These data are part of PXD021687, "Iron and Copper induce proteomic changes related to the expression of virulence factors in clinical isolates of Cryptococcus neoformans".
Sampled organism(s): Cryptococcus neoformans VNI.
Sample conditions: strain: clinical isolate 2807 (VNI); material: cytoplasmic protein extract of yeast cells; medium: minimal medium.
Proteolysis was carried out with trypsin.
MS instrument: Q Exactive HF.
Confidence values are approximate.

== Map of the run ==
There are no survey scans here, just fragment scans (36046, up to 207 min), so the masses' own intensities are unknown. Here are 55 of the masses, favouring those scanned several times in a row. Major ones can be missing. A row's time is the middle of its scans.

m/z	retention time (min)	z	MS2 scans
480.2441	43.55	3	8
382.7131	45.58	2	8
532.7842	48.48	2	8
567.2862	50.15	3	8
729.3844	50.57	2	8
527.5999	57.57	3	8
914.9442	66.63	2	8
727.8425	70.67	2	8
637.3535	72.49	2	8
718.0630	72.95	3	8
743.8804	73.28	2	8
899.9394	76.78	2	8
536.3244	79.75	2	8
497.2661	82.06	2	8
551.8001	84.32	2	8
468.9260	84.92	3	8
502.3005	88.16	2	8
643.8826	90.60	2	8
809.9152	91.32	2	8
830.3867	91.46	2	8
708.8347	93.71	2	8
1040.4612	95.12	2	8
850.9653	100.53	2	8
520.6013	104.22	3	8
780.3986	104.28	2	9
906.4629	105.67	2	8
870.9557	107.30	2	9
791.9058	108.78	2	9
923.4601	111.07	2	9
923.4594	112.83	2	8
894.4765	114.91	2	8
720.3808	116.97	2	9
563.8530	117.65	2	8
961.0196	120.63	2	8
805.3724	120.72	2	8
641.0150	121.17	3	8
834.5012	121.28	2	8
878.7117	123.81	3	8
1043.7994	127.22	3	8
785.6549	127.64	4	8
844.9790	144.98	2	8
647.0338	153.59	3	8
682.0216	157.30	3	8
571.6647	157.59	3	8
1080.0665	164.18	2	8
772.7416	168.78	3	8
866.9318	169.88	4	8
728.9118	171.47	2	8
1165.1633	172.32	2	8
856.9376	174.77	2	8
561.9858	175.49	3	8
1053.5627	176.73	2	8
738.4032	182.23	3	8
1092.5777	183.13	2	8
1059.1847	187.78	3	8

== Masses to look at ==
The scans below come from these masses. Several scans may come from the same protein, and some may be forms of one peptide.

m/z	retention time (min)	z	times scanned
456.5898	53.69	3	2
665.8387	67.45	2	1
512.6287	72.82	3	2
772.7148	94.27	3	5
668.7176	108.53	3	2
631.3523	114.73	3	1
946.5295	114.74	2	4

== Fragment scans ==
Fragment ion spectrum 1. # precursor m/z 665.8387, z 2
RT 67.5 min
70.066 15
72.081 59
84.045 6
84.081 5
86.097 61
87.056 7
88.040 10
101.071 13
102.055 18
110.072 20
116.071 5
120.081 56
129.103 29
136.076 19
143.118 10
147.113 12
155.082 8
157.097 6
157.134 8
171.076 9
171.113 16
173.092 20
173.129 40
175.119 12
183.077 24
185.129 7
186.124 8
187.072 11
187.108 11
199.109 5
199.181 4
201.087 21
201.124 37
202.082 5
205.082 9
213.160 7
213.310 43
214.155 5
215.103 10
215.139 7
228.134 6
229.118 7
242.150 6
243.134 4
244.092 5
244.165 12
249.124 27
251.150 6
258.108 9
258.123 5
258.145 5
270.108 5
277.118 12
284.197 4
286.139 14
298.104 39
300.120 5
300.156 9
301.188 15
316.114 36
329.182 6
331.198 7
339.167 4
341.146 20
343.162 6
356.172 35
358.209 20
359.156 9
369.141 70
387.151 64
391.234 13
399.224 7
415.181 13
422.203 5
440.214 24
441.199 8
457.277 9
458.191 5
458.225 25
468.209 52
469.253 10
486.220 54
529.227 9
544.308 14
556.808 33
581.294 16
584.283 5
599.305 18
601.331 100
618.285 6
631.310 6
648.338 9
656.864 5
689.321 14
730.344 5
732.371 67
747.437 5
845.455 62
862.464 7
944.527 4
Fragment assignments:
147.113: y1 +K
244.165: y2 +P
301.188: y3 +G
358.209: y4 +G
457.277: y5 +V
544.308: y6 +S
601.331: y7 +G
732.371: y8 +M
845.455: y9 +L
944.527: y10 +V
201.087: b2 +EA
316.114: b3 +D
387.151: b4 +A
486.220: b5 +V
599.305: b6 +L
730.344: b7 +M
129.103: y1-H2O
183.077: b2-H2O
298.104: b3-H2O
369.141: b4-H2O
468.209: b5-H2O
581.294: b6-H2O
102.055: a1
173.092: a2
359.156: a4
458.225: a5
143.118: internal AV-CO
155.082: internal GP
157.097: internal VG
171.113: internal AV
187.072: internal AD
187.108: internal SV
213.160: internal VL
258.108: internal ADA
284.197: internal AVL
286.139: internal DAV
399.224: internal DAVL
70.066: immonium P
72.081: immonium V
84.045: immonium E-H2O
84.081: immonium K-NH3
86.097: immonium L/I
88.040: immonium D
Potential peptides:
- EADAVLMGSVGGPK, probability 99%
Source protein: 3-isopropylmalate dehydrogenase (CNAG_00450, J9VE48)

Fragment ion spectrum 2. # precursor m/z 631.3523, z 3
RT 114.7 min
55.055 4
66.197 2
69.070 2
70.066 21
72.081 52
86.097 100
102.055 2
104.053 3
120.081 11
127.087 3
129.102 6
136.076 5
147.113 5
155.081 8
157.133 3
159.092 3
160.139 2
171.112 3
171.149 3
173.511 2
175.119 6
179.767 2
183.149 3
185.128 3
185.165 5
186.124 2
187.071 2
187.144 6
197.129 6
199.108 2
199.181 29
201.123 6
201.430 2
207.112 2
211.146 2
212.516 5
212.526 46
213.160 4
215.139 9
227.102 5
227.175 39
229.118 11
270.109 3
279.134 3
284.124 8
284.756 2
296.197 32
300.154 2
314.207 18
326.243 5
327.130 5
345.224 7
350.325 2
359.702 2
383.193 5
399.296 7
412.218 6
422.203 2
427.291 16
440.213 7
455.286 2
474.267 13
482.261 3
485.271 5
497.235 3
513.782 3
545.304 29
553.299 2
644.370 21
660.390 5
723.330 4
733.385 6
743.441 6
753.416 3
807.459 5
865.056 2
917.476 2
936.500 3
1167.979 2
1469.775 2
Fragment assignments:
175.119: y1 +R
345.224: y3 +AV
474.267: y4 +E
545.304: y5 +A
644.370: y6 +V
743.441: y7 +V
485.271: y9^2 +PE
513.782: y10^2 +G
733.385: y15^2
215.139: b2 +IT
314.207: b3 +V
427.291: b4 +L
753.416: b8
197.129: b2-H2O
296.197: b3-H2O
187.144: a2
399.296: a4
127.087: internal PG-CO
155.081: internal PG
171.112: internal GI
183.149: internal LP-CO
185.165: internal VL-CO
199.108: internal PE-CO
201.123: internal TV
211.146: internal LP
213.160: internal VL
227.102: internal PE
229.118: internal EV
270.109: internal PGD
284.124: internal GPE
300.154: internal VAE
327.130: internal PGDG
383.193: internal LPGD
440.213: internal PGDGI
497.235: internal PGDGIG
70.066: immonium P
72.081: immonium V
86.097: immonium L/I
102.055: immonium E
Potential peptides:
- ITVLPGDGIGPEVVAEAVR, probability 99%
Source protein: 3-isopropylmalate dehydrogenase (CNAG_00450, J9VE48)

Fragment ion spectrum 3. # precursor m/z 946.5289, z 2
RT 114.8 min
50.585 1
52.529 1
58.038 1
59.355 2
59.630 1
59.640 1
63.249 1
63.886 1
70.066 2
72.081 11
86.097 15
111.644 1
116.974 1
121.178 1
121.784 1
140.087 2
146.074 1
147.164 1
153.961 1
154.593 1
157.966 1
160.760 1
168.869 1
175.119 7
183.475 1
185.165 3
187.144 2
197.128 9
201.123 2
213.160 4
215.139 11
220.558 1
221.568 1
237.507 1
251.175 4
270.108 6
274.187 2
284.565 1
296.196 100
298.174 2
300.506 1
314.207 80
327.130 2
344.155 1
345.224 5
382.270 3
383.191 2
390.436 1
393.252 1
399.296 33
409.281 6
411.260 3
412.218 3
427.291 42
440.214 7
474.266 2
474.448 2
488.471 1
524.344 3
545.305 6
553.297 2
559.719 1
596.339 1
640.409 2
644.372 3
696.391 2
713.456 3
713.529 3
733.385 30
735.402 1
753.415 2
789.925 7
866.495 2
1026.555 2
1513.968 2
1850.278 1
Same neutral mass as scan 2, in a different charge state and at about the same time. The peaks in common include scan 2's b4, b8, y1, y3, y4, y5, y6 and y15^2.
Fragment assignments:
175.119: y1 +R
274.187: y2 +V
345.224: y3 +A
474.266: y4 +E
545.305: y5 +A
644.372: y6 +V
1026.555: y10
733.385: y15^2
789.925: y16^2 +L
215.139: b2 +IT
314.207: b3 +V
427.291: b4 +L
524.344: b5 +P
696.391: b7 +GD
753.415: b8 +G
866.495: b9 +I
197.128: b2-H2O
296.196: b3-H2O
409.281: b4-H2O
735.402: b8-H2O
187.144: a2
399.296: a4
185.165: internal VL-CO
201.123: internal TV
213.160: internal VL
270.108: internal PGD
327.130: internal PGDG
383.191: internal LPGD
411.260: internal TVLP
440.214: internal PGDGI
70.066: immonium P
72.081: immonium V
86.097: immonium L/I
Potential peptides:
- ITVLPGDGIGPEVVAEAVR, probability 99%
Source protein: 3-isopropylmalate dehydrogenase (CNAG_00450, J9VE48)

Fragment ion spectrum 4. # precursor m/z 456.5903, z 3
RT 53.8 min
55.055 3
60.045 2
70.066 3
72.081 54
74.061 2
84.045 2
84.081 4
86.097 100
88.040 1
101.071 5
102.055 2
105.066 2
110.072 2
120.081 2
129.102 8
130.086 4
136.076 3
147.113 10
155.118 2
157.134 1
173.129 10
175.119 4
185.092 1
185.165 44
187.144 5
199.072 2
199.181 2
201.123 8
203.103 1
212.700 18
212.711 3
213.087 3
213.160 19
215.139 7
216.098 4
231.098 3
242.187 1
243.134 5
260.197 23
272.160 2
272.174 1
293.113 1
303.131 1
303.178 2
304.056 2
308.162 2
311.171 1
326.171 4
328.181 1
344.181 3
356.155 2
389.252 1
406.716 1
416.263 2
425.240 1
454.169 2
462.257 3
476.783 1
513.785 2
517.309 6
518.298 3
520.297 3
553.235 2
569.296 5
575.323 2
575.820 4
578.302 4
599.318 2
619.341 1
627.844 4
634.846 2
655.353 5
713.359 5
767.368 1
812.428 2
Fragment assignments:
147.113: y1 +K
74.061: y1^2
260.197: y2 +L
462.257: y4 +SD
599.318: y5 +H
713.359: y6 +N
812.428: y7 +V
406.716: y7^2
513.785: y9^2 +TI
578.302: y10^2 +E
634.846: y11^2 +L
213.160: b2 +VL
129.102: y1-H2O
130.086: y1-NH3
242.187: y2-H2O
569.296: y10-H2O^2
425.240: b4-H2O
185.165: a2
187.144: internal TI-CO
203.103: internal ET-CO
213.087: internal ET-H2O
215.139: internal TI
231.098: internal ET
243.134: internal LE
326.171: internal LET-H2O
344.181: internal LET
454.169: internal NHSD
60.045: immonium S
72.081: immonium V
84.045: immonium E-H2O
84.081: immonium K-NH3
86.097: immonium L/I
88.040: immonium D
102.055: immonium E
110.072: immonium H
Potential peptides:
- VLETIVNHSDLK, probability 99%
Source protein: 3-isopropylmalate dehydrogenase (CNAG_00450, J9VE48)

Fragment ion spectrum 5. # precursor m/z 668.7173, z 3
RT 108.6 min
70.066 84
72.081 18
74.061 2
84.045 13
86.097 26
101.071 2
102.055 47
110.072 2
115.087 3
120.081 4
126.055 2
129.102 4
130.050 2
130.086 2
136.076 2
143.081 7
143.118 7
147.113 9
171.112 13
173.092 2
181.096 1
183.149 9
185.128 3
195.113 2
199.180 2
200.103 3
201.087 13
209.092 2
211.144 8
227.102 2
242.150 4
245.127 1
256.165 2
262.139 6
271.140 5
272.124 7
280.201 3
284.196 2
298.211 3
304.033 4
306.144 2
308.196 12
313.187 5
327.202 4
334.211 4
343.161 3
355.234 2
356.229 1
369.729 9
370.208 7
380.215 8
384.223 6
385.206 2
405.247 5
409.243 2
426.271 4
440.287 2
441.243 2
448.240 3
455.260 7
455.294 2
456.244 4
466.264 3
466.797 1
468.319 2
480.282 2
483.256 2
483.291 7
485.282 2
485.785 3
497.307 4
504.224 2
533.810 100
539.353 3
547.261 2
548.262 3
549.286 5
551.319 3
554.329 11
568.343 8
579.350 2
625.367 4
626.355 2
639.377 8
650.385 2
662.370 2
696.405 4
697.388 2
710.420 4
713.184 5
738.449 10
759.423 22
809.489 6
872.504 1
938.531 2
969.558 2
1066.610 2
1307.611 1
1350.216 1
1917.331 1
Fragment assignments:
147.113: y1 +K
74.061: y1^2
262.139: y2 +D
448.240: y4 +SV
549.286: y5 +T
662.370: y6 +I
759.423: y7 +P
380.215: y7^2
872.504: y8 +L
969.558: y9 +P
485.282: y9^2
1066.610: y10 +P
533.810: y10^2
171.112: b2 +VA
242.150: b3 +A
370.208: b4 +Q
483.291: b5 +I
554.329: b6 +A
738.449: b8 +LA
809.489: b9 +A
938.531: b10 +E
129.102: y1-H2O
130.086: y1-NH3
466.264: b5-NH3
650.385: b7-NH3
143.118: a2
455.294: a5
115.087: internal AA-CO
143.081: internal AA
173.092: internal AE-CO
183.149: internal PL-CO
185.128: internal IA
195.113: internal PP
200.103: internal AQ
201.087: internal AE
209.092: internal EP-H2O
211.144: internal PL
227.102: internal EP
256.165: internal ALA
271.140: internal AAQ
272.124: internal AAE
298.211: internal IAL
308.196: internal PPL
313.187: internal AQI
327.202: internal ALAA
384.223: internal AAQI
385.206: internal LAAE
405.247: internal PPLP
426.271: internal QIAL
70.066: immonium P
72.081: immonium V
84.045: immonium E-H2O
86.097: immonium L/I
101.071: immonium Q
102.055: immonium E
Potential peptides:
- VAAQIALAAEPPLPITSVDK, probability 99%
Source protein: 3-isopropylmalate dehydrogenase (CNAG_00450, J9VE48)

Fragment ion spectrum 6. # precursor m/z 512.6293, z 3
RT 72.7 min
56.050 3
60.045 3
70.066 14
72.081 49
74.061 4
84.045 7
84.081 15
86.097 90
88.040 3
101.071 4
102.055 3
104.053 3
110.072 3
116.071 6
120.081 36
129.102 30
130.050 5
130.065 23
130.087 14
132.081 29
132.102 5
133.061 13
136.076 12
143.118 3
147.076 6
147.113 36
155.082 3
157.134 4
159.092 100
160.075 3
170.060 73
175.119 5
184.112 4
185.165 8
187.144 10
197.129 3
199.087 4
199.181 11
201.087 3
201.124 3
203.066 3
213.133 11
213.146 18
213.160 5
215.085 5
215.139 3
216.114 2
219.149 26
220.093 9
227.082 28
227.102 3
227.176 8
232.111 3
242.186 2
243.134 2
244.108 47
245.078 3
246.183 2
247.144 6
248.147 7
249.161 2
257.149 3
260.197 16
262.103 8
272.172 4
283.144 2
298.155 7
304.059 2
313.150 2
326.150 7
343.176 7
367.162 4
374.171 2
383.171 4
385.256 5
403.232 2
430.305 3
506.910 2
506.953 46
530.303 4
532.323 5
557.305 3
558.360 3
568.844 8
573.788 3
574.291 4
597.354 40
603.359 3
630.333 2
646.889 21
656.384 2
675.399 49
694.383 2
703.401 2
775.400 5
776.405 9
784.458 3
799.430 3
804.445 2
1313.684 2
Fragment assignments:
147.113: y1 +K
74.061: y1^2
260.197: y2 +L
187.144: y3^2 +I
430.305: y4 +G
558.360: y5 +Q
784.458: y7 +PE
568.844: y10^2 +PVR
597.354: y11^2 +G
646.889: y12^2 +V
675.399: y13^2 +G
244.108: b2 +WG
343.176: b3 +V
129.102: y1-H2O
130.087: y1-NH3
242.186: y2-H2O
573.788: b11-NH3^2
630.333: b12-NH3^2
216.114: a2
506.953: parent-NH3^3
155.082: internal GP
197.129: internal PV
199.181: internal IL-CO
227.102: internal PE
227.176: internal IL
70.066: immonium P
72.081: immonium V
84.045: immonium E-H2O
84.081: immonium K-NH3
86.097: immonium L/I
101.071: immonium Q
102.055: immonium E
159.092: immonium W
574.291: b11-NH3^2 M+1
Potential peptides:
- WGVGPVRPEQGILK, probability 99%
Source protein: 3-isopropylmalate dehydrogenase (CNAG_00450, J9VE48)

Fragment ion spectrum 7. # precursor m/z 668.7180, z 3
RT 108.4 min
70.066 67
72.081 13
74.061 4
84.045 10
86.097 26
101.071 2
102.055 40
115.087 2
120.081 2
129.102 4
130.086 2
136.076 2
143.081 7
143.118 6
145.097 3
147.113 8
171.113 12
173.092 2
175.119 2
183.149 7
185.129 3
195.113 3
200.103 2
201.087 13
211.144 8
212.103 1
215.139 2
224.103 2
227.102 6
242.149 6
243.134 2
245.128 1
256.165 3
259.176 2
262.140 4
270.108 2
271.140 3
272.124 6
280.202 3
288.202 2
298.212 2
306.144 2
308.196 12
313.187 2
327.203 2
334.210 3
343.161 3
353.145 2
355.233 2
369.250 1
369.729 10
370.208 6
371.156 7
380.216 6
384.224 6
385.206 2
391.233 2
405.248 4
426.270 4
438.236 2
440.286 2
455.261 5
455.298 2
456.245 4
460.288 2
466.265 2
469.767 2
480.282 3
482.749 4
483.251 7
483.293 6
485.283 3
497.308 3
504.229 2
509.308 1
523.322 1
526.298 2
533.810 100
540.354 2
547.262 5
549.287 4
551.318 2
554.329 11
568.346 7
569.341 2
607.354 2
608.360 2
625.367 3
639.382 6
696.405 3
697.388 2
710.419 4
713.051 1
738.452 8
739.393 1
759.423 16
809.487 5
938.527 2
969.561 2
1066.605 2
The same precursor as scan 5 and at about the same time. Recurring here: that scan's y2, y5, y7, y7^2, y9, y9^2, y10 and y10^2.
Fragment assignments:
147.113: y1 +K
74.061: y1^2
262.140: y2 +D
549.287: y5 +TSV
759.423: y7 +PI
380.216: y7^2
969.561: y9 +PL
485.283: y9^2
1066.605: y10 +P
533.810: y10^2
171.113: b2 +VA
242.149: b3 +A
370.208: b4 +Q
483.293: b5 +I
554.329: b6 +A
738.452: b8 +LA
809.487: b9 +A
938.527: b10 +E
129.102: y1-H2O
130.086: y1-NH3
466.265: b5-NH3
143.118: a2
455.298: a5
115.087: internal AA-CO
143.081: internal AA
173.092: internal AE-CO
183.149: internal PL-CO
185.129: internal IA
195.113: internal PP
200.103: internal AQ
201.087: internal AE
211.144: internal PL
215.139: internal IT
227.102: internal EP
256.165: internal ALA
271.140: internal AAQ
272.124: internal AAE
298.212: internal IAL
308.196: internal PPL
313.187: internal AQI
327.203: internal ALAA
369.250: internal IALA
384.224: internal AAQI
385.206: internal LAAE
405.248: internal PPLP
426.270: internal QIAL
70.066: immonium P
72.081: immonium V
84.045: immonium E-H2O
86.097: immonium L/I
101.071: immonium Q
102.055: immonium E
Potential peptides:
- VAAQIALAAEPPLPITSVDK, probability 98%
Source protein: 3-isopropylmalate dehydrogenase (CNAG_00450, J9VE48)

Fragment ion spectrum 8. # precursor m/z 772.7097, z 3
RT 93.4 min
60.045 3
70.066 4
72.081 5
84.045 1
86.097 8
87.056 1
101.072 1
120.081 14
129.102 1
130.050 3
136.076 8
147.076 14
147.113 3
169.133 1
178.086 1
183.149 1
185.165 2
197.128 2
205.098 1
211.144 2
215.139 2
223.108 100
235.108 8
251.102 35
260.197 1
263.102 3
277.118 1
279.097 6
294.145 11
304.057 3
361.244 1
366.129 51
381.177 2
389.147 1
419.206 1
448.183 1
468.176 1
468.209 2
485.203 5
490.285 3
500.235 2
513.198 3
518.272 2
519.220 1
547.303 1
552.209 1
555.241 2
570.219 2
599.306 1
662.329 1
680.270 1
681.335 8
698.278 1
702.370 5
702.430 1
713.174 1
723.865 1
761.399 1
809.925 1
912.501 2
Fragment assignments:
147.113: y1 +K
260.197: y2 +L
361.244: y3 +T
490.285: y4 +E
702.370: y6 +PD
912.501: y8 +PL
809.925: y15^2
251.102: b2 +SY
366.129: b3 +D
513.198: b4 +F
570.219: b5 +G
698.278: b7 +GA
129.102: y1-H2O
552.209: b5-H2O
680.270: b7-H2O
60.045: a1
223.108: a2
485.203: a4
183.149: internal PL-CO
205.098: internal FG
211.144: internal PL
215.139: internal TL
235.108: internal DF-CO
263.102: internal DF
279.097: internal YD
70.066: immonium P
72.081: immonium V
84.045: immonium E-H2O
86.097: immonium L/I
87.056: immonium N
120.081: immonium F
136.076: immonium Y
Potential peptides:
- SYDFGGAAIDNHGVPLPDETLK, probability 99%
Source protein: 3-isopropylmalate dehydrogenase (CNAG_00450, J9VE48)
Likely co-fragmented peptide: VPTSDVSVVDLVC[+57.0215]R/2 at m/z 773.40, with b2 197.128, b5 500.235, y4 547.303, b6 599.306, y5 662.329, y6 761.399

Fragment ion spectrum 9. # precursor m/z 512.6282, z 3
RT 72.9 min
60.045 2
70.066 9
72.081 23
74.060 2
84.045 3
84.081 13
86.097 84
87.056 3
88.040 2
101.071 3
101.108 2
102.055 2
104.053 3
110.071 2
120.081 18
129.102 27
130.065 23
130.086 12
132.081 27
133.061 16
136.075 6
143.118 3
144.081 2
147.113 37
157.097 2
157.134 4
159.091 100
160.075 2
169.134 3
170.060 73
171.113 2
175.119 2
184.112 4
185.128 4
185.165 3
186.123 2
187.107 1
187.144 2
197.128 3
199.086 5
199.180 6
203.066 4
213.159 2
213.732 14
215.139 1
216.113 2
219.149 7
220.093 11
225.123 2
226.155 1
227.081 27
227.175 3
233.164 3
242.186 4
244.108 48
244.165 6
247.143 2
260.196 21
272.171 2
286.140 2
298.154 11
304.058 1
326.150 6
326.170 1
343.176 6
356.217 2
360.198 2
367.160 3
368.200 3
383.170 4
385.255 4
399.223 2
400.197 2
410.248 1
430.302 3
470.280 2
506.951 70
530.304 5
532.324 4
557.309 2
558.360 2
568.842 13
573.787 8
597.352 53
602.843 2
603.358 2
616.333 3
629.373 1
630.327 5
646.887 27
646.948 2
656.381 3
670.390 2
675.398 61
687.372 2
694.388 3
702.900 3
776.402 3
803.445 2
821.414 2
Same precursor as scan 6 and at about the same time. The peaks in common include scan 6's y2, y3^2, y4, y5, y10^2, y11^2, y12^2 and y13^2.
Fragment assignments:
147.113: y1 +K
74.060: y1^2
260.196: y2 +L
187.144: y3^2 +I
430.302: y4 +G
558.360: y5 +Q
568.842: y10^2
597.352: y11^2 +G
646.887: y12^2 +V
675.398: y13^2 +G
244.108: b2 +WG
343.176: b3 +V
400.197: b4 +G
129.102: y1-H2O
130.086: y1-NH3
242.186: y2-H2O
368.200: b7-NH3^2
573.787: b11-NH3^2
630.327: b12-NH3^2
216.113: a2
506.951: parent-NH3^3
143.118: internal GI-CO
157.097: internal GV
169.134: internal PV-CO
171.113: internal GI
197.128: internal PV
199.180: internal IL-CO
227.175: internal IL
410.248: internal GPVR
70.066: immonium P
72.081: immonium V
84.045: immonium E-H2O
84.081: immonium K-NH3
86.097: immonium L/I
101.071: immonium Q
101.108: immonium K
102.055: immonium E
159.091: immonium W
Potential peptides:
- WGVGPVRPEQGILK, probability 99%
Source protein: 3-isopropylmalate dehydrogenase (CNAG_00450, J9VE48)

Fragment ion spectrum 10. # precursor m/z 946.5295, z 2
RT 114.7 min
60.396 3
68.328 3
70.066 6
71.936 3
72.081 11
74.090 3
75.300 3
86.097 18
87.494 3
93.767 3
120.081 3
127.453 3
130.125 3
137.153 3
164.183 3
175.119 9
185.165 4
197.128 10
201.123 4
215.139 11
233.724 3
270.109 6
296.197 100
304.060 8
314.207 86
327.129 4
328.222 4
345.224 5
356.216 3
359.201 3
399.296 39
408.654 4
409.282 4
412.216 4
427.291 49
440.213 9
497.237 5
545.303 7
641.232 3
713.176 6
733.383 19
The same precursor as scan 3 and at about the same time. The peaks in common include that scan's b2, b3, b4, y1, y3, y5 and y15^2.
Fragment assignments:
175.119: y1 +R
345.224: y3 +AV
545.303: y5 +AE
733.383: y15^2
215.139: b2 +IT
314.207: b3 +V
427.291: b4 +L
197.128: b2-H2O
296.197: b3-H2O
409.282: b4-H2O
399.296: a4
201.123: internal TV
270.109: internal PGD
327.129: internal PGDG
440.213: internal PGDGI
497.237: internal PGDGIG
70.066: immonium P
72.081: immonium V
86.097: immonium L/I
Potential peptides:
- ITVLPGDGIGPEVVAEAVR, probability 90%
Source protein: 3-isopropylmalate dehydrogenase (CNAG_00450, J9VE48)

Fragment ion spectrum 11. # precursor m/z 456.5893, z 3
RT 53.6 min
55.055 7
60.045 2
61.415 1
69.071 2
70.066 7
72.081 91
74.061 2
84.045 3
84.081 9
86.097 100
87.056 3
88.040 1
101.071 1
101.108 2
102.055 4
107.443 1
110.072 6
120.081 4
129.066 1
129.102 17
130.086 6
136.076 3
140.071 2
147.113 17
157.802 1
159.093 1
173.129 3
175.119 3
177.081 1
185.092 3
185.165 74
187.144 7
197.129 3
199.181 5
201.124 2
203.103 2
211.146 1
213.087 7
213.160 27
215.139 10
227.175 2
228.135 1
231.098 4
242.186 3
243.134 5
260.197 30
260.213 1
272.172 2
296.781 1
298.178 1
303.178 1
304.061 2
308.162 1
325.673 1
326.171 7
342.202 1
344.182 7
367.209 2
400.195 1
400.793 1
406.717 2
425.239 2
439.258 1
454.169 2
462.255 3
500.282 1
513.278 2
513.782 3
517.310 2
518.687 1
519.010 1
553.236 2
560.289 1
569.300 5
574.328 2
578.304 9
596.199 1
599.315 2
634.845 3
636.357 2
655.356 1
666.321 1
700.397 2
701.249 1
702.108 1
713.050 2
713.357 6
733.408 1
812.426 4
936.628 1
The same precursor as scan 4 and at about the same time. Recurring here: that scan's y4, y5, y6, y7, y7^2, y9^2, y10^2 and y11^2.
Fragment assignments:
147.113: y1 +K
74.061: y1^2
260.197: y2 +L
462.255: y4 +SD
599.315: y5 +H
713.357: y6 +N
812.426: y7 +V
406.717: y7^2
513.782: y9^2 +TI
578.304: y10^2 +E
634.845: y11^2 +L
213.160: b2 +VL
342.202: b3 +E
129.102: y1-H2O
130.086: y1-NH3
242.186: y2-H2O
569.300: y10-H2O^2
425.239: b4-H2O
185.165: a2
187.144: internal TI-CO
197.129: internal TI-H2O
203.103: internal ET-CO
213.087: internal ET-H2O
215.139: internal TI
231.098: internal ET
243.134: internal LE
326.171: internal LET-H2O
344.182: internal LET
454.169: internal NHSD
60.045: immonium S
72.081: immonium V
84.045: immonium E-H2O
84.081: immonium K-NH3
86.097: immonium L/I
87.056: immonium N
88.040: immonium D
101.108: immonium K
102.055: immonium E
110.072: immonium H
Potential peptides:
- VLETIVNHSDLK, probability 99%
Source protein: 3-isopropylmalate dehydrogenase (CNAG_00450, J9VE48)

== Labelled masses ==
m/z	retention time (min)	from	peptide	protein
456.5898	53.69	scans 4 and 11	VLETIVNHSDLK	3-isopropylmalate dehydrogenase (J9VE48)
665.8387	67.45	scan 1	EADAVLMGSVGGPK	3-isopropylmalate dehydrogenase (J9VE48)
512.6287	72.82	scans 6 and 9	WGVGPVRPEQGILK	3-isopropylmalate dehydrogenase (J9VE48)
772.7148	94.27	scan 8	SYDFGGAAIDNHGVPLPDETLK	3-isopropylmalate dehydrogenase (J9VE48)
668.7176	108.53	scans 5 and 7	VAAQIALAAEPPLPITSVDK	3-isopropylmalate dehydrogenase (J9VE48)
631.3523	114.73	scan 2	ITVLPGDGIGPEVVAEAVR	3-isopropylmalate dehydrogenase (J9VE48)
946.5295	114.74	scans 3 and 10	ITVLPGDGIGPEVVAEAVR	3-isopropylmalate dehydrogenase (J9VE48)

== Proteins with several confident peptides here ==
- Scans 1, 2, 3, 4, 5, 6, 7, 8, 9, 10 and 11: 6 peptides of 3-isopropylmalate dehydrogenase (CNAG_00450, J9VE48). These scans cover residues 8-38, 43-64, 68-95 and 173-192 of its 373 residues.